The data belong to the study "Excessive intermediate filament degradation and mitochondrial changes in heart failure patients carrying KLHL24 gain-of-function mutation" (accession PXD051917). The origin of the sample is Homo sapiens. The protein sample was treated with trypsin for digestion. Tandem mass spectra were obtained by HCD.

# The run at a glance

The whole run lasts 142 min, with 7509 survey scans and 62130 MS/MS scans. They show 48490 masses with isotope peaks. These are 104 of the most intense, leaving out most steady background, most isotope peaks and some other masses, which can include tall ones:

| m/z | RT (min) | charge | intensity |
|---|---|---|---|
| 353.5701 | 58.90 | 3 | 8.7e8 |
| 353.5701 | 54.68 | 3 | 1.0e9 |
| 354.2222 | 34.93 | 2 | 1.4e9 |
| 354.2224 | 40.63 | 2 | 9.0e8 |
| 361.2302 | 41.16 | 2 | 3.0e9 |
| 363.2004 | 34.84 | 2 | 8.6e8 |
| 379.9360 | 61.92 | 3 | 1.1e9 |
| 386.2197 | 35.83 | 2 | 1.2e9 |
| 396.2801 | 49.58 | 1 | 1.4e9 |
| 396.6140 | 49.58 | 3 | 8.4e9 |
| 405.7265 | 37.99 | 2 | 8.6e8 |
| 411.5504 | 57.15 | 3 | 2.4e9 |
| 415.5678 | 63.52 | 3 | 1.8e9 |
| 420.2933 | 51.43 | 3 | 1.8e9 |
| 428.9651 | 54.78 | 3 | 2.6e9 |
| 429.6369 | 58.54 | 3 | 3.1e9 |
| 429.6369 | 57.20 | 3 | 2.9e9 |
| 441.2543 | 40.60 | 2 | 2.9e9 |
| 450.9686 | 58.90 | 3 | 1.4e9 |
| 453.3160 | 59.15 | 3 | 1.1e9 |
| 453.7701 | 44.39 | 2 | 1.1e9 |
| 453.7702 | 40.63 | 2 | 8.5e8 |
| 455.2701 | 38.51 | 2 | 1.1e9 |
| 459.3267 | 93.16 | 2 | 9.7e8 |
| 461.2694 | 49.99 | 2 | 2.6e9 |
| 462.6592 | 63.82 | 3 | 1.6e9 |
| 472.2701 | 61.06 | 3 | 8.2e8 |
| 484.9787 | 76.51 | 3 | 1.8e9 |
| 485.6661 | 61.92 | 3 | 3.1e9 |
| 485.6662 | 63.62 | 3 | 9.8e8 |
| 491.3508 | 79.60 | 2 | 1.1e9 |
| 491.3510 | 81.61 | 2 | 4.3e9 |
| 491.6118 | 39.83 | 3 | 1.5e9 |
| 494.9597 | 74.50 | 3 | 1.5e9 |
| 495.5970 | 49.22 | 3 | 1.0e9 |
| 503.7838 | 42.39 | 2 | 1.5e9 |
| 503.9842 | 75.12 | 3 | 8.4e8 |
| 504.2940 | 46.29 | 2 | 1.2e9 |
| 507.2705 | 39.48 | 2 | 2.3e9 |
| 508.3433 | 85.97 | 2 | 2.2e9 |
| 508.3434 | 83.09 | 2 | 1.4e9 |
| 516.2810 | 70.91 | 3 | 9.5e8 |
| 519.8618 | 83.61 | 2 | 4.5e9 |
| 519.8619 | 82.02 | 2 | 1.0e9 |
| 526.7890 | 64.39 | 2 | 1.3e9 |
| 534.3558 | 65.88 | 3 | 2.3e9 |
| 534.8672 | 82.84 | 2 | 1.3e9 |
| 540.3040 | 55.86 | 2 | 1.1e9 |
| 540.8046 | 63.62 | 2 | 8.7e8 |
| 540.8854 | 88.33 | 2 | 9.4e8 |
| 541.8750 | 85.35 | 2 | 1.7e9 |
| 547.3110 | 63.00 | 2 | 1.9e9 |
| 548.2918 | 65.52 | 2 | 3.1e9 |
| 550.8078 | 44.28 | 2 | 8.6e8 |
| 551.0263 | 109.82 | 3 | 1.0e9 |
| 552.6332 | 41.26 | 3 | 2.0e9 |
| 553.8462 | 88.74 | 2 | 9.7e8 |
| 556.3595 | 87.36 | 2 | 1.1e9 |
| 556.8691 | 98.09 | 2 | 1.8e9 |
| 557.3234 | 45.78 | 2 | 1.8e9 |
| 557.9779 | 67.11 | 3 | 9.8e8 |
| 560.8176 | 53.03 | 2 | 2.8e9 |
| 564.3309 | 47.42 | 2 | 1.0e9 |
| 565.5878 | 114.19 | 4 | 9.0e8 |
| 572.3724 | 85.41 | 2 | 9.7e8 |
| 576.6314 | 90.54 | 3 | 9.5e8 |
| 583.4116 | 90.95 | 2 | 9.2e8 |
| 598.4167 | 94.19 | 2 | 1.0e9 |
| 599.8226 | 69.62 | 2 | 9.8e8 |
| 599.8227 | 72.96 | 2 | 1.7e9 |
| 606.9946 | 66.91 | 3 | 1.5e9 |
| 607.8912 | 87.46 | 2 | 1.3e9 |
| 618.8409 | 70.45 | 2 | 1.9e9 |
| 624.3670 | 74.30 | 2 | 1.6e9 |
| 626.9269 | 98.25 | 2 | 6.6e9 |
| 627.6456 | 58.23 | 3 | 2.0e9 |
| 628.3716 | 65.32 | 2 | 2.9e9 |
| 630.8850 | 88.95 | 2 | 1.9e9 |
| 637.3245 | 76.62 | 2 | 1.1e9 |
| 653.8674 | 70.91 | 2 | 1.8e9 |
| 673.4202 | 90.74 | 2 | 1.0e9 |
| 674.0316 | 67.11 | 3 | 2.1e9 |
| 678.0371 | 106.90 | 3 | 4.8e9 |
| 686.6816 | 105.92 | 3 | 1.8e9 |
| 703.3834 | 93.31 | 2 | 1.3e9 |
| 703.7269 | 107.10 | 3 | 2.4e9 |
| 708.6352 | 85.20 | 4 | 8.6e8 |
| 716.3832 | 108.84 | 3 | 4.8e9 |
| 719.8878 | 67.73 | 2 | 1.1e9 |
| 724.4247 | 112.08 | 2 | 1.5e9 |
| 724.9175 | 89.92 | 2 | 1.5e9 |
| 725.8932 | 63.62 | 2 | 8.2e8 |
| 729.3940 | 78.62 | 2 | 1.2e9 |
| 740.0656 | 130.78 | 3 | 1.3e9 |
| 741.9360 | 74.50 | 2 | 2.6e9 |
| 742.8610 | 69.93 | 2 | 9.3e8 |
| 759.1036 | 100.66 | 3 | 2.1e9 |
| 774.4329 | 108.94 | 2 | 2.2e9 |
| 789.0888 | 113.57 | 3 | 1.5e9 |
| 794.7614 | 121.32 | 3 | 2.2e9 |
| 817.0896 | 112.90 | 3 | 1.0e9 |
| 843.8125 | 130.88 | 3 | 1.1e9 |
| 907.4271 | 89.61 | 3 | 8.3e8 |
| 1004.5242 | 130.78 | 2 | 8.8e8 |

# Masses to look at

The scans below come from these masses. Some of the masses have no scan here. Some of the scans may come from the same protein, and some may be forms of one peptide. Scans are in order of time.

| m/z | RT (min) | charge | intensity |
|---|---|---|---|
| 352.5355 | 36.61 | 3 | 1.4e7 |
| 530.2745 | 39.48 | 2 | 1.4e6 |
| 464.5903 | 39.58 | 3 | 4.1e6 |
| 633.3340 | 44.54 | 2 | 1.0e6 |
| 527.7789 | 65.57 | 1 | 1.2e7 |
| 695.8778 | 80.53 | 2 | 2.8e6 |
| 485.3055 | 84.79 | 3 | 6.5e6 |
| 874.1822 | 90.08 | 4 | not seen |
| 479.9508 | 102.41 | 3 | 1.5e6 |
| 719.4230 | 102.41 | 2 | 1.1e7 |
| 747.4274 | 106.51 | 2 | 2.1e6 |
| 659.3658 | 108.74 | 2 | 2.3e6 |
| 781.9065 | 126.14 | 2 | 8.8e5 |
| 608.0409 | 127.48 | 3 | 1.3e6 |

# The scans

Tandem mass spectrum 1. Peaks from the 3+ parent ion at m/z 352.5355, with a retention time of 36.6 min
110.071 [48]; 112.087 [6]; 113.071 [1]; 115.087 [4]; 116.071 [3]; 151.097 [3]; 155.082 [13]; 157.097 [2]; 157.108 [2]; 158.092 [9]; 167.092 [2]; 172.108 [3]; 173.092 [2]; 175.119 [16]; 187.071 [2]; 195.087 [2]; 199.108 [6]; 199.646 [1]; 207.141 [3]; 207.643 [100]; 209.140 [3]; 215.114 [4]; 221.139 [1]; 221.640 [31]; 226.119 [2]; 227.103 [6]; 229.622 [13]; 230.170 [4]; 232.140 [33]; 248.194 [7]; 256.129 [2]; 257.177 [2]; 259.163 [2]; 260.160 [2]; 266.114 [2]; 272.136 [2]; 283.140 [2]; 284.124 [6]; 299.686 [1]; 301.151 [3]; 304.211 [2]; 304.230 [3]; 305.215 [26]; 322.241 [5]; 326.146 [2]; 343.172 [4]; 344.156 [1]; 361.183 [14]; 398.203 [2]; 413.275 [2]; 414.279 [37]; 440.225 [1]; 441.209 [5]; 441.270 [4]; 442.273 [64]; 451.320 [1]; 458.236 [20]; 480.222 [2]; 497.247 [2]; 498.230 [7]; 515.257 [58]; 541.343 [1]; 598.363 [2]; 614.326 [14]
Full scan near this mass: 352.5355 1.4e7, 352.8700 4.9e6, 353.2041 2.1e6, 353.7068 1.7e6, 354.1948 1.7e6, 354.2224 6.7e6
Interpretation: [TMTpro]-HVGPEGR 0.99
Protein: TBC1 domain family member 17 (TBC1D17, Q9HA65)
Marked peaks:
110.071 [48] = H immonium; 112.087 [6] = R-17 immonium; 113.071 [1] = none; 115.087 [4] = none; 116.071 [3] = none; 151.097 [3] = none; 155.082 [13] = internal GP; 157.097 [2] = internal VG; 157.108 [2] = y(1)-18; 158.092 [9] = y(1)-17; 167.092 [2] = none; 172.108 [3] = none; 173.092 [2] = none; 175.119 [16] = y(1); 187.071 [2] = internal EG; 195.087 [2] = none; 199.108 [6] = internal PE-28; 199.646 [1] = none; 207.141 [3] = none; 207.643 [100] = none; 209.140 [3] = none; 215.114 [4] = y(2)-17; 221.139 [1] = none; 221.640 [31] = b(1)^2; 226.119 [2] = none; 227.103 [6] = internal PE; 229.622 [13] = y(4)^2; 230.170 [4] = none; 232.140 [33] = y(2); 248.194 [7] = none; 256.129 [2] = none; 257.177 [2] = none; 259.163 [2] = none; 260.160 [2] = none; 266.114 [2] = internal GPE-18; 272.136 [2] = none; 283.140 [2] = none; 284.124 [6] = internal GPE; 299.686 [1] = b(3)^2; 301.151 [3] = none; 304.211 [2] = none; 304.230 [3] = none; 305.215 [26] = intact tag; 322.241 [5] = none; 326.146 [2] = none; 343.172 [4] = y(3)-18; 344.156 [1] = y(3)-17; 361.183 [14] = y(3); 398.203 [2] = none; 413.275 [2] = none; 414.279 [37] = a(1); 440.225 [1] = y(4)-18; 441.209 [5] = y(4)-17; 441.270 [4] = none; 442.273 [64] = b(1); 451.320 [1] = none; 458.236 [20] = y(4); 480.222 [2] = none; 497.247 [2] = y(5)-18; 498.230 [7] = y(5)-17; 515.257 [58] = y(5); 541.343 [1] = b(2); 598.363 [2] = b(3); 614.326 [14] = y(6)

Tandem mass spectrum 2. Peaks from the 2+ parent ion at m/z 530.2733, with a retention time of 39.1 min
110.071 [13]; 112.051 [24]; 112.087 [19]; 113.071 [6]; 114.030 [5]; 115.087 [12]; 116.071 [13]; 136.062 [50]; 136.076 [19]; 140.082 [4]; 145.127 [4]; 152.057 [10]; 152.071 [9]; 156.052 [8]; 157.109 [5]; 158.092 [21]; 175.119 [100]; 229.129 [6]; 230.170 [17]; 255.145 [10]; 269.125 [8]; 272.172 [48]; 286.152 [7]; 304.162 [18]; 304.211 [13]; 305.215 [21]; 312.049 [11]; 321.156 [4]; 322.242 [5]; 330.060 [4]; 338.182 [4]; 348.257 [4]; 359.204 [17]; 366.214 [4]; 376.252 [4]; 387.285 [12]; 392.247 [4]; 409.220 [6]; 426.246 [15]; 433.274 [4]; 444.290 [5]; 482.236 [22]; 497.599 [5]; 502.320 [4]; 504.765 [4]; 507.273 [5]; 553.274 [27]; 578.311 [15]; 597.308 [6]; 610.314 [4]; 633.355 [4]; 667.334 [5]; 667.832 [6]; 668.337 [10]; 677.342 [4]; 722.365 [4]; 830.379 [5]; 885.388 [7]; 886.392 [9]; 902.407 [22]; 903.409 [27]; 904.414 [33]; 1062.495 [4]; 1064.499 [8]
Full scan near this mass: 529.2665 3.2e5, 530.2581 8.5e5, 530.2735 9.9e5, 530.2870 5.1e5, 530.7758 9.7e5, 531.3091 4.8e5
Interpretation: [TMTpro]-SDAGSYR 0.98
Protein: RelA-associated inhibitor (PPP1R13L, Q8WUF5) (or a close relative)
Marked peaks:
110.071 [13] = none; 112.051 [24] = none; 112.087 [19] = R-17 immonium; 113.071 [6] = none; 114.030 [5] = none; 115.087 [12] = none; 116.071 [13] = none; 136.062 [50] = none; 136.076 [19] = Y immonium; 140.082 [4] = none; 145.127 [4] = none; 152.057 [10] = none; 152.071 [9] = none; 156.052 [8] = none; 157.109 [5] = y(1)-18; 158.092 [21] = y(1)-17; 175.119 [100] = y(1); 229.129 [6] = none; 230.170 [17] = none; 255.145 [10] = none; 269.125 [8] = none; 272.172 [48] = none; 286.152 [7] = none; 304.162 [18] = none; 304.211 [13] = none; 305.215 [21] = intact tag; 312.049 [11] = none; 321.156 [4] = y(2)-17; 322.242 [5] = none; 330.060 [4] = none; 338.182 [4] = y(2); 348.257 [4] = none; 359.204 [17] = none; 366.214 [4] = none; 376.252 [4] = none; 387.285 [12] = none; 392.247 [4] = b(1); 409.220 [6] = none; 426.246 [15] = none; 433.274 [4] = none; 444.290 [5] = none; 482.236 [22] = y(4); 497.599 [5] = none; 502.320 [4] = none; 504.765 [4] = none; 507.273 [5] = b(2); 553.274 [27] = y(5); 578.311 [15] = b(3); 597.308 [6] = none; 610.314 [4] = none; 633.355 [4] = none; 667.334 [5] = none; 667.832 [6] = none; 668.337 [10] = none; 677.342 [4] = none; 722.365 [4] = b(5); 830.379 [5] = none; 885.388 [7] = none; 886.392 [9] = none; 902.407 [22] = none; 903.409 [27] = none; 904.414 [33] = none; 1062.495 [4] = none; 1064.499 [8] = none

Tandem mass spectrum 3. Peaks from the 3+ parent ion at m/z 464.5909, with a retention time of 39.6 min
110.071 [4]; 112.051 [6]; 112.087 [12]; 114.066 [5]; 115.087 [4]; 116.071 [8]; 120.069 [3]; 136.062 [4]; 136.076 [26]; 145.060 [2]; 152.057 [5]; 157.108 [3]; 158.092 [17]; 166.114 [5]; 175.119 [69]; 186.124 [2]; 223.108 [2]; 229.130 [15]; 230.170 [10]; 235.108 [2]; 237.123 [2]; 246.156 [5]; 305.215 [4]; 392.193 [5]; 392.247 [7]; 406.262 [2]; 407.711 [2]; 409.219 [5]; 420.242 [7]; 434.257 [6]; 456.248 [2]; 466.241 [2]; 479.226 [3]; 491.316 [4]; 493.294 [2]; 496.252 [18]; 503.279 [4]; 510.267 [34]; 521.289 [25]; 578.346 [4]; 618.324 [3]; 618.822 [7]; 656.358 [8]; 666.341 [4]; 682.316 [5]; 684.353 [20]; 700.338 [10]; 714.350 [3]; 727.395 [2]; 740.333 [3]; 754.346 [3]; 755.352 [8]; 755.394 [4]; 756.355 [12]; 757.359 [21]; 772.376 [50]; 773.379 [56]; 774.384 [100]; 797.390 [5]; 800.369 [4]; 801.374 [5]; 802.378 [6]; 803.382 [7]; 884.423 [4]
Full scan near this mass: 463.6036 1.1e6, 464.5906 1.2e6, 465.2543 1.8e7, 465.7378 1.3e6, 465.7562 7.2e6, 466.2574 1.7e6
Interpretation: [TMTpro]-SVSPEQERR 0.99
Protein: TBC1 domain family member 17 (TBC1D17, Q9HA65)
Marked peaks:
110.071 [4] = none; 112.051 [6] = none; 112.087 [12] = R-17 immonium; 114.066 [5] = none; 115.087 [4] = none; 116.071 [8] = none; 120.069 [3] = none; 136.062 [4] = none; 136.076 [26] = none; 145.060 [2] = none; 152.057 [5] = none; 157.108 [3] = y(1)-18; 158.092 [17] = y(1)-17; 166.114 [5] = y(2)^2; 175.119 [69] = y(1); 186.124 [2] = none; 223.108 [2] = none; 229.130 [15] = none; 230.170 [10] = none; 235.108 [2] = none; 237.123 [2] = none; 246.156 [5] = none; 305.215 [4] = intact tag; 392.193 [5] = none; 392.247 [7] = b(1); 406.262 [2] = none; 407.711 [2] = y(6)^2; 409.219 [5] = none; 420.242 [7] = none; 434.257 [6] = none; 456.248 [2] = none; 466.241 [2] = none; 479.226 [3] = none; 491.316 [4] = b(2); 493.294 [2] = none; 496.252 [18] = none; 503.279 [4] = none; 510.267 [34] = none; 521.289 [25] = none; 578.346 [4] = b(3); 618.324 [3] = none; 618.822 [7] = none; 656.358 [8] = none; 666.341 [4] = none; 682.316 [5] = none; 684.353 [20] = none; 700.338 [10] = y(5)-17; 714.350 [3] = none; 727.395 [2] = none; 740.333 [3] = none; 754.346 [3] = none; 755.352 [8] = none; 755.394 [4] = none; 756.355 [12] = none; 757.359 [21] = none; 772.376 [50] = none; 773.379 [56] = none; 774.384 [100] = none; 797.390 [5] = y(6)-17; 800.369 [4] = none; 801.374 [5] = none; 802.378 [6] = none; 803.382 [7] = none; 884.423 [4] = y(7)-17

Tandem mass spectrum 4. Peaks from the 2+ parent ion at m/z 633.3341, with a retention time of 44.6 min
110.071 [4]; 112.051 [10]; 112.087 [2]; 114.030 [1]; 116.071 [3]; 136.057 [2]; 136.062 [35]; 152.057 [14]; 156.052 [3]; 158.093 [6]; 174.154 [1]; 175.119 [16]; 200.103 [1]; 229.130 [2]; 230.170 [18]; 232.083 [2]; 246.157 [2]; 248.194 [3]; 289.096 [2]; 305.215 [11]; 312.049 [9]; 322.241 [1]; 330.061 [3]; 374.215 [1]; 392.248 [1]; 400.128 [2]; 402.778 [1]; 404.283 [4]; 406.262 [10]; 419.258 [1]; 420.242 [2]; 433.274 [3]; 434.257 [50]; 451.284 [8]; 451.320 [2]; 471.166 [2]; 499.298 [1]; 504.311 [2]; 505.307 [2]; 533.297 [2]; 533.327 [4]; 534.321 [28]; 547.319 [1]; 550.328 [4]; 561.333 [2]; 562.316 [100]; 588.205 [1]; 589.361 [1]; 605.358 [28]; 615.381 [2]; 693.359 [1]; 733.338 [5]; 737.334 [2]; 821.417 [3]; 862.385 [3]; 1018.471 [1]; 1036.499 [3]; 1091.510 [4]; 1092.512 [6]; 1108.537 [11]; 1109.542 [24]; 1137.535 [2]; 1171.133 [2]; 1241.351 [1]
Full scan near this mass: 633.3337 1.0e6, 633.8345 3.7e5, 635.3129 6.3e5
Interpretation: [TMTpro]-VEC[Carbamidomethyl]QAQAR 0.90
Protein: Nuclear autoantigen Sp-100 (SP100, P23497)
Marked peaks:
110.071 [4] = none; 112.051 [10] = none; 112.087 [2] = R-17 immonium; 114.030 [1] = none; 116.071 [3] = none; 136.057 [2] = none; 136.062 [35] = none; 152.057 [14] = none; 156.052 [3] = none; 158.093 [6] = y(1)-17; 174.154 [1] = none; 175.119 [16] = y(1); 200.103 [1] = none; 229.130 [2] = y(2)-17; 230.170 [18] = none; 232.083 [2] = none; 246.157 [2] = y(2); 248.194 [3] = none; 289.096 [2] = none; 305.215 [11] = intact tag; 312.049 [9] = none; 322.241 [1] = none; 330.061 [3] = none; 374.215 [1] = y(3); 392.248 [1] = none; 400.128 [2] = none; 402.778 [1] = none; 404.283 [4] = b(1); 406.262 [10] = none; 419.258 [1] = none; 420.242 [2] = none; 433.274 [3] = none; 434.257 [50] = none; 451.284 [8] = none; 451.320 [2] = none; 471.166 [2] = none; 499.298 [1] = none; 504.311 [2] = none; 505.307 [2] = none; 533.297 [2] = none; 533.327 [4] = b(2); 534.321 [28] = none; 547.319 [1] = none; 550.328 [4] = none; 561.333 [2] = none; 562.316 [100] = none; 588.205 [1] = none; 589.361 [1] = none; 605.358 [28] = none; 615.381 [2] = none; 693.359 [1] = b(3); 733.338 [5] = y(6); 737.334 [2] = none; 821.417 [3] = b(4); 862.385 [3] = y(7); 1018.471 [1] = none; 1036.499 [3] = none; 1091.510 [4] = none; 1092.512 [6] = none; 1108.537 [11] = none; 1109.542 [24] = none; 1137.535 [2] = none; 1171.133 [2] = none; 1241.351 [1] = none

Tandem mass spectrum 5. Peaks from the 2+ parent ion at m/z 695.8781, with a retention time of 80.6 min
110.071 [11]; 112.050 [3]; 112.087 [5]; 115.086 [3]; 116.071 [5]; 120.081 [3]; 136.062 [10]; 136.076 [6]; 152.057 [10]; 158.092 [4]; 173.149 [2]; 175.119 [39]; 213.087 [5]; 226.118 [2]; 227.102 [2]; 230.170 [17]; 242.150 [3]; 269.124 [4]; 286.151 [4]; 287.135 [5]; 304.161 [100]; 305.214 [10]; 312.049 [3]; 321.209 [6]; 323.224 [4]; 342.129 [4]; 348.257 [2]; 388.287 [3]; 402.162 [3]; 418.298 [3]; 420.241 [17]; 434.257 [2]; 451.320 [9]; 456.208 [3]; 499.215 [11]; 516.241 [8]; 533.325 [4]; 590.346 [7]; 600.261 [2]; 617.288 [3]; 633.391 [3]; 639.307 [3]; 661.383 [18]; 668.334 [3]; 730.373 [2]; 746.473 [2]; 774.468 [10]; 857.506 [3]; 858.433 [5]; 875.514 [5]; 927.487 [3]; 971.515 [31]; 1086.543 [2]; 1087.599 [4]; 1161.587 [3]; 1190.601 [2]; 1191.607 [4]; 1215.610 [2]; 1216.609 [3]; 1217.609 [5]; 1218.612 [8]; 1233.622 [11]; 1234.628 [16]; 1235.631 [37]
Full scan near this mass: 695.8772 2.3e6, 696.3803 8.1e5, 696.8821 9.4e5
Interpretation: [TMTpro]-DLGALTPDER 0.99
Protein: Putative ATP-dependent RNA helicase DHX57 (DHX57, Q6P158)
Marked peaks:
110.071 [11] = none; 112.050 [3] = none; 112.087 [5] = R-17 immonium; 115.086 [3] = none; 116.071 [5] = none; 120.081 [3] = none; 136.062 [10] = none; 136.076 [6] = none; 152.057 [10] = none; 158.092 [4] = y(1)-17; 173.149 [2] = none; 175.119 [39] = y(1); 213.087 [5] = internal PD; 226.118 [2] = none; 227.102 [2] = none; 230.170 [17] = none; 242.150 [3] = internal LGA; 269.124 [4] = none; 286.151 [4] = y(2)-18; 287.135 [5] = y(2)-17; 304.161 [100] = y(2); 305.214 [10] = intact tag; 312.049 [3] = none; 321.209 [6] = none; 323.224 [4] = none; 342.129 [4] = internal PDE; 348.257 [2] = none; 388.287 [3] = none; 402.162 [3] = y(3)-17; 418.298 [3] = none; 420.241 [17] = b(1); 434.257 [2] = none; 451.320 [9] = none; 456.208 [3] = none; 499.215 [11] = y(4)-17; 516.241 [8] = y(4); 533.325 [4] = b(2); 590.346 [7] = b(3); 600.261 [2] = y(5)-17; 617.288 [3] = y(5); 633.391 [3] = a(4); 639.307 [3] = none; 661.383 [18] = b(4); 668.334 [3] = none; 730.373 [2] = y(6); 746.473 [2] = a(5); 774.468 [10] = b(5); 857.506 [3] = b(6)-18; 858.433 [5] = y(8); 875.514 [5] = b(6); 927.487 [3] = none; 971.515 [31] = y(9); 1086.543 [2] = none; 1087.599 [4] = b(8); 1161.587 [3] = none; 1190.601 [2] = none; 1191.607 [4] = none; 1215.610 [2] = none; 1216.609 [3] = none; 1217.609 [5] = none; 1218.612 [8] = none; 1233.622 [11] = none; 1234.628 [16] = none; 1235.631 [37] = none

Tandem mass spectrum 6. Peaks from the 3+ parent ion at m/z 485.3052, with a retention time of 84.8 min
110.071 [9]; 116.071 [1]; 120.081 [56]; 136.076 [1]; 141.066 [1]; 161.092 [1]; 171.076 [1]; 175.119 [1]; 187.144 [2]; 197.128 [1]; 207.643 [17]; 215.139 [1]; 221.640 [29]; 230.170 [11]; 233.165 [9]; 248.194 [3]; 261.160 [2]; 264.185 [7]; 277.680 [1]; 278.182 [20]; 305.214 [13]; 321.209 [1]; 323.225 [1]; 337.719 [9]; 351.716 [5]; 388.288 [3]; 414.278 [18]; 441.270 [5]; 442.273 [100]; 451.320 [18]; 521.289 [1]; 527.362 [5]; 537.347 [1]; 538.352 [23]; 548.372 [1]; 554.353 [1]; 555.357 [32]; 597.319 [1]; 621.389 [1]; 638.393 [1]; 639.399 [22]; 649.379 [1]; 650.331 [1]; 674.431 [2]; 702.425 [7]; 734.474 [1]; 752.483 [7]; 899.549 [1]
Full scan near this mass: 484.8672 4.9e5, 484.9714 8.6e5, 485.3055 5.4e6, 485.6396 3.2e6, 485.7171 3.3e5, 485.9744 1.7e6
Interpretation: [TMTpro]-HLFLTSK[TMTpro] 0.85; something unlisted 0.15
Marked peaks:
110.071 [9] = H immonium; 116.071 [1] = none; 120.081 [56] = F immonium; 136.076 [1] = none; 141.066 [1] = none; 161.092 [1] = none; 171.076 [1] = none; 175.119 [1] = none; 187.144 [2] = internal LT-28; 197.128 [1] = internal LT-18; 207.643 [17] = none; 215.139 [1] = internal LT; 221.640 [29] = b(1)^2; 230.170 [11] = none; 233.165 [9] = internal LF-28; 248.194 [3] = none; 261.160 [2] = internal LF; 264.185 [7] = none; 277.680 [1] = none; 278.182 [20] = b(2)^2; 305.214 [13] = intact tag; 321.209 [1] = none; 323.225 [1] = none; 337.719 [9] = none; 351.716 [5] = b(3)^2; 388.288 [3] = none; 414.278 [18] = a(1); 441.270 [5] = y(5)-18^2; 442.273 [100] = b(1); 451.320 [18] = y(1); 521.289 [1] = none; 527.362 [5] = a(2); 537.347 [1] = b(2)-18; 538.352 [23] = y(2); 548.372 [1] = none; 554.353 [1] = none; 555.357 [32] = b(2); 597.319 [1] = none; 621.389 [1] = y(3)-18; 638.393 [1] = none; 639.399 [22] = y(3); 649.379 [1] = none; 650.331 [1] = none; 674.431 [2] = a(3); 702.425 [7] = b(3); 734.474 [1] = y(4)-18; 752.483 [7] = y(4); 899.549 [1] = y(5)

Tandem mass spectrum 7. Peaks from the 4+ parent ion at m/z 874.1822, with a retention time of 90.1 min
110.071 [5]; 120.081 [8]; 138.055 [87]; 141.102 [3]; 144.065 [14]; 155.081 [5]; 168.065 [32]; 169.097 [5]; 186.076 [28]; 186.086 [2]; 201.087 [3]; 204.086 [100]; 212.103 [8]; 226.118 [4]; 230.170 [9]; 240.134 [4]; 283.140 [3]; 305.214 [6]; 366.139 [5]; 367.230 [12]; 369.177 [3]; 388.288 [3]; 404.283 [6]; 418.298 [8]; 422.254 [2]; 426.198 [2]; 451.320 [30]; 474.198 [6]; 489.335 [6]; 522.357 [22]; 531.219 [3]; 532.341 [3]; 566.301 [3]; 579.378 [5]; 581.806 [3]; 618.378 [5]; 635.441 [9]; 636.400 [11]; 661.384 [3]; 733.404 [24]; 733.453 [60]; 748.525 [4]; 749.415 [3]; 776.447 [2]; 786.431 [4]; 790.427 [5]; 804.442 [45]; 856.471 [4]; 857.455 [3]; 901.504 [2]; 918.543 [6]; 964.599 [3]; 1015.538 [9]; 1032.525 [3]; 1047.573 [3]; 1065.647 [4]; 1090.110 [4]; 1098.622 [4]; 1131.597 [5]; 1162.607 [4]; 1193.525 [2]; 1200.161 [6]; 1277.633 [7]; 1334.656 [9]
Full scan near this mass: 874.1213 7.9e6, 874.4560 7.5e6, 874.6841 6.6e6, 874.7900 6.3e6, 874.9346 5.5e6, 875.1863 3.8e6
Interpretation: no peptide assigned
Some peaks fit a peptide that may have been co-isolated: [TMTpro]-LAEDAPNFDGPAAEGQPGQK[TMTpro]/3 at m/z 874.12, with y(1) 451.32, b(2) 489.34, y(2) 579.38, b(3) 618.38, y(3) 636.40, b(4) 733.40, y(4) 733.45, b(5) 804.44, b(7) 1015.54, y(7) 1047.57, b(8) 1162.61, b(9) 1277.63, b(10) 1334.66

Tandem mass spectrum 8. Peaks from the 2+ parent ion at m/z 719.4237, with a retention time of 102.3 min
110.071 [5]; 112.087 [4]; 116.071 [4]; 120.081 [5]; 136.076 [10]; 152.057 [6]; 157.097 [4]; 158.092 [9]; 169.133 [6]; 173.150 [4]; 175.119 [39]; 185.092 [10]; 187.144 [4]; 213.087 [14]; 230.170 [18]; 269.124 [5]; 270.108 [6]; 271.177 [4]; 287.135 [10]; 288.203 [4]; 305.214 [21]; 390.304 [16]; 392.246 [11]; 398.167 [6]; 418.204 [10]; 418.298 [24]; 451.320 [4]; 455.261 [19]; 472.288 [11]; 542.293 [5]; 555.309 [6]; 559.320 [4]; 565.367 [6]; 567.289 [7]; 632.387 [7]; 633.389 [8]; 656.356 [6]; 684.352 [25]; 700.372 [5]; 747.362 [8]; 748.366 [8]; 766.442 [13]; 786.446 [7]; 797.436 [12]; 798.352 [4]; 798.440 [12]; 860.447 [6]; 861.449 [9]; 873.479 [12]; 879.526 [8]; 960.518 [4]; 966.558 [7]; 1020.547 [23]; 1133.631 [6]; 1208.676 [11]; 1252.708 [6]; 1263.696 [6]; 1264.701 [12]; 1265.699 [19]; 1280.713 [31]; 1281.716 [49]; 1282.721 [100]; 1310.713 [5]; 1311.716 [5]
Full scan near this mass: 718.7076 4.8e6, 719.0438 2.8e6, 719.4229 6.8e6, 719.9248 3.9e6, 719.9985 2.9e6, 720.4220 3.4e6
Interpretation: [TMTpro]-IFSGGLSPSLR 0.99
Protein: TBC1 domain family member 17 (TBC1D17, Q9HA65)
Marked peaks:
110.071 [5] = none; 112.087 [4] = R-17 immonium; 116.071 [4] = none; 120.081 [5] = F immonium; 136.076 [10] = none; 152.057 [6] = none; 157.097 [4] = none; 158.092 [9] = y(1)-17; 169.133 [6] = none; 173.150 [4] = none; 175.119 [39] = y(1); 185.092 [10] = none; 187.144 [4] = none; 213.087 [14] = none; 230.170 [18] = none; 269.124 [5] = none; 270.108 [6] = none; 271.177 [4] = y(2)-17; 287.135 [10] = none; 288.203 [4] = y(2); 305.214 [21] = intact tag; 390.304 [16] = a(1); 392.246 [11] = none; 398.167 [6] = none; 418.204 [10] = none; 418.298 [24] = b(1); 451.320 [4] = none; 455.261 [19] = y(4)-17; 472.288 [11] = y(4); 542.293 [5] = y(5)-17; 555.309 [6] = none; 559.320 [4] = y(5); 565.367 [6] = b(2); 567.289 [7] = none; 632.387 [7] = none; 633.389 [8] = none; 656.356 [6] = none; 684.352 [25] = none; 700.372 [5] = none; 747.362 [8] = none; 748.366 [8] = none; 766.442 [13] = b(5); 786.446 [7] = y(8); 797.436 [12] = none; 798.352 [4] = none; 798.440 [12] = none; 860.447 [6] = none; 861.449 [9] = none; 873.479 [12] = y(9); 879.526 [8] = b(6); 960.518 [4] = none; 966.558 [7] = b(7); 1020.547 [23] = y(10); 1133.631 [6] = none; 1208.676 [11] = none; 1252.708 [6] = none; 1263.696 [6] = none; 1264.701 [12] = none; 1265.699 [19] = none; 1280.713 [31] = none; 1281.716 [49] = none; 1282.721 [100] = none; 1310.713 [5] = none; 1311.716 [5] = none

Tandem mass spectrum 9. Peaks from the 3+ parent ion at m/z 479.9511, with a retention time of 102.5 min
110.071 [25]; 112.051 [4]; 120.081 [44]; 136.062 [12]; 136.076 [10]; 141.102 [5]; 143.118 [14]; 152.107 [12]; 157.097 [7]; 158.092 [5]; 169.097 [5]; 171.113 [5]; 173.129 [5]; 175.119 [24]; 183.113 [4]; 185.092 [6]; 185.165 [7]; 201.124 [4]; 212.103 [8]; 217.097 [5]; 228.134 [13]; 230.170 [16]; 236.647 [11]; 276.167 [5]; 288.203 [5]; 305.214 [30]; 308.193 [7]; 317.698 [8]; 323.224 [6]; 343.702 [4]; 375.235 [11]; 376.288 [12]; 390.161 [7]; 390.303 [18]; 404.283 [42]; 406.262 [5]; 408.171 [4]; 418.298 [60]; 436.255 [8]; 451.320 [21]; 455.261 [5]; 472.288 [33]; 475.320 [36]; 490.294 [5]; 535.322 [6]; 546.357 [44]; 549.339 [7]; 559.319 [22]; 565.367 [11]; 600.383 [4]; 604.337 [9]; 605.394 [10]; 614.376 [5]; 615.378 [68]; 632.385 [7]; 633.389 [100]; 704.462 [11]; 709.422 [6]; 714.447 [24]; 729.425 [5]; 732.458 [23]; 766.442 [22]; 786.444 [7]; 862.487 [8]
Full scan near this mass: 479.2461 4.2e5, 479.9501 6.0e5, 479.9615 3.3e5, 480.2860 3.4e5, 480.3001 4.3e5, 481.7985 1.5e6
The same neutral mass as scan 8, at another charge and at about the same time. The peaks in common include scan 8's b(1), b(2), b(5), y(1), y(2), y(4), y(5) and y(8).
Interpretation: [TMTpro]-IFSGGLSPSLR 0.99
Protein: TBC1 domain family member 17 (TBC1D17, Q9HA65)
Marked peaks:
110.071 [25] = none; 112.051 [4] = none; 120.081 [44] = F immonium; 136.062 [12] = none; 136.076 [10] = none; 141.102 [5] = none; 143.118 [14] = none; 152.107 [12] = none; 157.097 [7] = none; 158.092 [5] = y(1)-17; 169.097 [5] = none; 171.113 [5] = none; 173.129 [5] = none; 175.119 [24] = y(1); 183.113 [4] = none; 185.092 [6] = none; 185.165 [7] = none; 201.124 [4] = none; 212.103 [8] = none; 217.097 [5] = none; 228.134 [13] = y(4)-17^2; 230.170 [16] = none; 236.647 [11] = y(4)^2; 276.167 [5] = none; 288.203 [5] = y(2); 305.214 [30] = intact tag; 308.193 [7] = none; 317.698 [8] = none; 323.224 [6] = none; 343.702 [4] = none; 375.235 [11] = y(3); 376.288 [12] = none; 390.161 [7] = none; 390.303 [18] = a(1); 404.283 [42] = none; 406.262 [5] = none; 408.171 [4] = none; 418.298 [60] = b(1); 436.255 [8] = none; 451.320 [21] = none; 455.261 [5] = y(4)-17; 472.288 [33] = y(4); 475.320 [36] = none; 490.294 [5] = none; 535.322 [6] = none; 546.357 [44] = none; 549.339 [7] = none; 559.319 [22] = y(5); 565.367 [11] = b(2); 600.383 [4] = none; 604.337 [9] = none; 605.394 [10] = none; 614.376 [5] = none; 615.378 [68] = none; 632.385 [7] = none; 633.389 [100] = none; 704.462 [11] = none; 709.422 [6] = b(4); 714.447 [24] = none; 729.425 [5] = y(7); 732.458 [23] = none; 766.442 [22] = b(5); 786.444 [7] = y(8); 862.487 [8] = none

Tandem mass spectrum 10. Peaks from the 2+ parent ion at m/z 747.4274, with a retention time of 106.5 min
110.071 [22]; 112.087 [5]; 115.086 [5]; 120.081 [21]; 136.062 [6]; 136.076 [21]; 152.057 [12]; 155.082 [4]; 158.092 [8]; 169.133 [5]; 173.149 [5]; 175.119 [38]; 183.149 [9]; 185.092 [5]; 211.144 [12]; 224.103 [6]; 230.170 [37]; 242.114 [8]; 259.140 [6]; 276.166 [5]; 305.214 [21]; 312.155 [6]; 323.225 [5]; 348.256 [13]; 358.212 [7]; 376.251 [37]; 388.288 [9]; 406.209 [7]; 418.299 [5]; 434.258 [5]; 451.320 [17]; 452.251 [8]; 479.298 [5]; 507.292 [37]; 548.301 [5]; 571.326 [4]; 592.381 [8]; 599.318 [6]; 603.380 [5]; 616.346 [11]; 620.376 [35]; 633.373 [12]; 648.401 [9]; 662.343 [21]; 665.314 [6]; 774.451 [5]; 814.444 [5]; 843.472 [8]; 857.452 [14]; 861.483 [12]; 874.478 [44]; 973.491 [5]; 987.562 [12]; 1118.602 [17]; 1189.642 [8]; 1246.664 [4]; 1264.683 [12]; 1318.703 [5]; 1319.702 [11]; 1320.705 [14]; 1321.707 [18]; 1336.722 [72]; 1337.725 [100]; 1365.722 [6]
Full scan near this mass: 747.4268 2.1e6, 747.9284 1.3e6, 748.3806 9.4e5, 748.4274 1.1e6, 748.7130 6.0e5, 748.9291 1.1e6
Interpretation: [TMTpro]-AMLPGSPLFTR 0.99
Protein: RelA-associated inhibitor (PPP1R13L, Q8WUF5)
Marked peaks:
110.071 [22] = none; 112.087 [5] = R-17 immonium; 115.086 [5] = none; 120.081 [21] = F immonium; 136.062 [6] = none; 136.076 [21] = none; 152.057 [12] = none; 155.082 [4] = none; 158.092 [8] = y(1)-17; 169.133 [5] = none; 173.149 [5] = none; 175.119 [38] = y(1); 183.149 [9] = none; 185.092 [5] = none; 211.144 [12] = none; 224.103 [6] = internal PGS-18; 230.170 [37] = none; 242.114 [8] = internal PGS; 259.140 [6] = y(2)-17; 276.166 [5] = y(2); 305.214 [21] = intact tag; 312.155 [6] = none; 323.225 [5] = none; 348.256 [13] = a(1); 358.212 [7] = internal PLF; 376.251 [37] = b(1); 388.288 [9] = none; 406.209 [7] = y(3)-17; 418.299 [5] = none; 434.258 [5] = none; 451.320 [17] = none; 452.251 [8] = internal PGSPL; 479.298 [5] = a(2); 507.292 [37] = b(2); 548.301 [5] = none; 571.326 [4] = none; 592.381 [8] = a(3); 599.318 [6] = internal PGSPLF; 603.380 [5] = none; 616.346 [11] = y(5)-17; 620.376 [35] = b(3); 633.373 [12] = y(5); 648.401 [9] = none; 662.343 [21] = none; 665.314 [6] = none; 774.451 [5] = b(5); 814.444 [5] = none; 843.472 [8] = b(6)-18; 857.452 [14] = y(8)-17; 861.483 [12] = b(6); 874.478 [44] = y(8); 973.491 [5] = none; 987.562 [12] = y(9); 1118.602 [17] = y(10); 1189.642 [8] = none; 1246.664 [4] = none; 1264.683 [12] = none; 1318.703 [5] = none; 1319.702 [11] = none; 1320.705 [14] = none; 1321.707 [18] = none; 1336.722 [72] = none; 1337.725 [100] = none; 1365.722 [6] = none

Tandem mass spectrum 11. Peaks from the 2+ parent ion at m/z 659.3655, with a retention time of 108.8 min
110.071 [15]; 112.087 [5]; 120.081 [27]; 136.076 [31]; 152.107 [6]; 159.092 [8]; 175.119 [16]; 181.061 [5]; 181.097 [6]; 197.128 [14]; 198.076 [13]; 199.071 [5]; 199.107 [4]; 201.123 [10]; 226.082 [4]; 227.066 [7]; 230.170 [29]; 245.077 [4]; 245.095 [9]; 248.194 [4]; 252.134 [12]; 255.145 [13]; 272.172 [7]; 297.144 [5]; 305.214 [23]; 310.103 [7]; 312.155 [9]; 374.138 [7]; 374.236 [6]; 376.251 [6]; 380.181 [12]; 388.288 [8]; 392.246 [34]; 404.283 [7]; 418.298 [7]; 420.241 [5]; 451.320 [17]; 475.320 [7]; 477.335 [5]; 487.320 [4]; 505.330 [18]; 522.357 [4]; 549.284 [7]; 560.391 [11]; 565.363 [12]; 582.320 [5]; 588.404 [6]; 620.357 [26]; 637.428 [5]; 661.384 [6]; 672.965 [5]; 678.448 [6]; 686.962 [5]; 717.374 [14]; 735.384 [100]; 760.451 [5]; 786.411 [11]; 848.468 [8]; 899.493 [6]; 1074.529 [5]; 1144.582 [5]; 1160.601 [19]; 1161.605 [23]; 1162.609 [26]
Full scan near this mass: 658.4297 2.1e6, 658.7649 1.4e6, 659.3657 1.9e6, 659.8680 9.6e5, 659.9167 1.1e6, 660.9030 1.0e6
Interpretation: [TMTpro]-NYFGLFPR 0.99
Protein: RelA-associated inhibitor (PPP1R13L, Q8WUF5)
Marked peaks:
110.071 [15] = none; 112.087 [5] = R-17 immonium; 120.081 [27] = F immonium; 136.076 [31] = Y immonium; 152.107 [6] = none; 159.092 [8] = none; 175.119 [16] = y(1); 181.061 [5] = none; 181.097 [6] = none; 197.128 [14] = none; 198.076 [13] = none; 199.071 [5] = none; 199.107 [4] = none; 201.123 [10] = none; 226.082 [4] = none; 227.066 [7] = none; 230.170 [29] = none; 245.077 [4] = none; 245.095 [9] = none; 248.194 [4] = none; 252.134 [12] = none; 255.145 [13] = y(2)-17; 272.172 [7] = y(2); 297.144 [5] = none; 305.214 [23] = intact tag; 310.103 [7] = none; 312.155 [9] = none; 374.138 [7] = none; 374.236 [6] = none; 376.251 [6] = none; 380.181 [12] = none; 388.288 [8] = none; 392.246 [34] = none; 404.283 [7] = none; 418.298 [7] = none; 420.241 [5] = none; 451.320 [17] = none; 475.320 [7] = none; 477.335 [5] = none; 487.320 [4] = none; 505.330 [18] = none; 522.357 [4] = none; 549.284 [7] = none; 560.391 [11] = none; 565.363 [12] = none; 582.320 [5] = b(2); 588.404 [6] = none; 620.357 [26] = none; 637.428 [5] = none; 661.384 [6] = none; 672.965 [5] = none; 678.448 [6] = none; 686.962 [5] = none; 717.374 [14] = none; 735.384 [100] = none; 760.451 [5] = none; 786.411 [11] = b(4); 848.468 [8] = none; 899.493 [6] = b(5); 1074.529 [5] = none; 1144.582 [5] = none; 1160.601 [19] = none; 1161.605 [23] = none; 1162.609 [26] = none

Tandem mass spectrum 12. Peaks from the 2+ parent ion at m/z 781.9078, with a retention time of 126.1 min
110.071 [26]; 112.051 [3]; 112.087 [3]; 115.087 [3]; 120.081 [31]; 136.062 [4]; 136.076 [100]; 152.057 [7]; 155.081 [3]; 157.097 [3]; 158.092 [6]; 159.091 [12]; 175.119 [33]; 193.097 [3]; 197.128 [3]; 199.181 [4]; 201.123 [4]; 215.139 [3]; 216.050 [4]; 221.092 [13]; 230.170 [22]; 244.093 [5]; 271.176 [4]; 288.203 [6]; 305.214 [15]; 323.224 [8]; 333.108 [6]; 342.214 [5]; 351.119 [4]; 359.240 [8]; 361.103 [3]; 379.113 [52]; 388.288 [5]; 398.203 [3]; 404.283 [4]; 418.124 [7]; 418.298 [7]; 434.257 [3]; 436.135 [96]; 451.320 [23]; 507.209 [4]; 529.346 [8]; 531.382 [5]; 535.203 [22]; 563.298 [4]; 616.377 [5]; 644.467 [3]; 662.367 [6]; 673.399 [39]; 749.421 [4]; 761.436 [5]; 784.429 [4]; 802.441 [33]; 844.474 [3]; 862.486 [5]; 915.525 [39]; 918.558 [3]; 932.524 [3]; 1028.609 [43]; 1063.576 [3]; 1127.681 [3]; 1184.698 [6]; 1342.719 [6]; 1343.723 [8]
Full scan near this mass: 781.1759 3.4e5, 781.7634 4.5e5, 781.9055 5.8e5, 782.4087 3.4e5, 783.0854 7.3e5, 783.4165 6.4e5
Interpretation: none found

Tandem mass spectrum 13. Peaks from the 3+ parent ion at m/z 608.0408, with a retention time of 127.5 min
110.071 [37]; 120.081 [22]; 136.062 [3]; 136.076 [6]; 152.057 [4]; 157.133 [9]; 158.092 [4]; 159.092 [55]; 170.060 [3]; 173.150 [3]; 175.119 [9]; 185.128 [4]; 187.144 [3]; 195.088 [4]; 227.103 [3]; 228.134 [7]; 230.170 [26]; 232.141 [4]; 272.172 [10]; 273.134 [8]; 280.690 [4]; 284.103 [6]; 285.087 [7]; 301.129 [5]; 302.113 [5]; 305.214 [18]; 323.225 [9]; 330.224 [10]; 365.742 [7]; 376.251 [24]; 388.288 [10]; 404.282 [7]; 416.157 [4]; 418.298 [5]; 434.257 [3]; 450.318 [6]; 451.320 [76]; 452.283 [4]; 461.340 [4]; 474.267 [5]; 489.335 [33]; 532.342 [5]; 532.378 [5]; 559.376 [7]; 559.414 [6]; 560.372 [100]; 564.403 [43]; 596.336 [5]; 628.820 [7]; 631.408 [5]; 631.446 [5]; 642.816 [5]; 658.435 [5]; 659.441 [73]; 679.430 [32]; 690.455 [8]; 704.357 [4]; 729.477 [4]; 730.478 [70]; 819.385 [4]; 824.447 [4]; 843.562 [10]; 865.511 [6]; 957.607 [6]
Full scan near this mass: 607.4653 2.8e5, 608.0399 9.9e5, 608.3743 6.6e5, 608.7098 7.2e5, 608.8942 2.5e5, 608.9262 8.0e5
Interpretation: [TMTpro]-ALAVALNWDIK[TMTpro] 0.99
Protein: DNA fragmentation factor subunit alpha (DFFA, O00273)
Marked peaks:
110.071 [37] = none; 120.081 [22] = none; 136.062 [3] = none; 136.076 [6] = none; 152.057 [4] = none; 157.133 [9] = internal LA-28; 158.092 [4] = none; 159.092 [55] = W immonium; 170.060 [3] = none; 173.150 [3] = none; 175.119 [9] = none; 185.128 [4] = internal LA; 187.144 [3] = none; 195.088 [4] = none; 227.103 [3] = none; 228.134 [7] = internal LN; 230.170 [26] = none; 232.141 [4] = none; 272.172 [10] = none; 273.134 [8] = internal NW-28; 280.690 [4] = none; 284.103 [6] = none; 285.087 [7] = none; 301.129 [5] = internal NW; 302.113 [5] = internal WD; 305.214 [18] = intact tag; 323.225 [9] = none; 330.224 [10] = none; 365.742 [7] = none; 376.251 [24] = b(1); 388.288 [10] = none; 404.282 [7] = none; 416.157 [4] = internal NWD; 418.298 [5] = none; 434.257 [3] = none; 450.318 [6] = none; 451.320 [76] = y(1); 452.283 [4] = none; 461.340 [4] = a(2); 474.267 [5] = none; 489.335 [33] = b(2); 532.342 [5] = none; 532.378 [5] = a(3); 559.376 [7] = none; 559.414 [6] = none; 560.372 [100] = b(3); 564.403 [43] = y(2); 596.336 [5] = none; 628.820 [7] = none; 631.408 [5] = none; 631.446 [5] = a(4); 642.816 [5] = none; 658.435 [5] = none; 659.441 [73] = b(4); 679.430 [32] = y(3); 690.455 [8] = none; 704.357 [4] = none; 729.477 [4] = none; 730.478 [70] = b(5); 819.385 [4] = none; 824.447 [4] = none; 843.562 [10] = b(6); 865.511 [6] = y(4); 957.607 [6] = b(7)

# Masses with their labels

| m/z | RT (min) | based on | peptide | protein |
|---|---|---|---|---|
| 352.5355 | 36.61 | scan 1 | [TMTpro]-HVGPEGR | TBC1D17 |
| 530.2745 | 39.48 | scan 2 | [TMTpro]-SDAGSYR | PPP1R13L (or a close relative) |
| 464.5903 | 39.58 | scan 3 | [TMTpro]-SVSPEQERR | TBC1D17 |
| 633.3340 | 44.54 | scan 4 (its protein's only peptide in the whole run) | [TMTpro]-VEC[Carbamidomethyl]QAQAR | SP100 (rests on one peptide) |
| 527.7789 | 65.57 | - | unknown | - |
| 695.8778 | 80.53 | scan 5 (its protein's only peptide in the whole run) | [TMTpro]-DLGALTPDER | DHX57 (rests on one peptide) |
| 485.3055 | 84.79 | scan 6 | [TMTpro]-HLFLTSK[TMTpro] | - |
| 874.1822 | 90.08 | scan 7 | unknown | - |
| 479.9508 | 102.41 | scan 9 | [TMTpro]-IFSGGLSPSLR | TBC1D17 |
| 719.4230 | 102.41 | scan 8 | [TMTpro]-IFSGGLSPSLR | TBC1D17 |
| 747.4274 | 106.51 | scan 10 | [TMTpro]-AMLPGSPLFTR | PPP1R13L |
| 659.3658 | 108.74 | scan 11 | [TMTpro]-NYFGLFPR | PPP1R13L |
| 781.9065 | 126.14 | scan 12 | unknown | - |
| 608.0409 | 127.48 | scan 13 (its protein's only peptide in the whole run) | [TMTpro]-ALAVALNWDIK[TMTpro] | DFFA (rests on one peptide) |

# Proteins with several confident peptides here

- Scans 1, 3, 8 and 9: 3 peptides of TBC1 domain family member 17 (TBC1D17, Q9HA65). These scans cover residues 289-295, 306-316 and 356-364 of its 648 residues.
- Scans 2, 10 and 11: 3 peptides of RelA-associated inhibitor (PPP1R13L, Q8WUF5). These scans cover residues 324-330, 390-400 and 813-820 of its 828 residues. 1 of the peptides could also come from a close relative.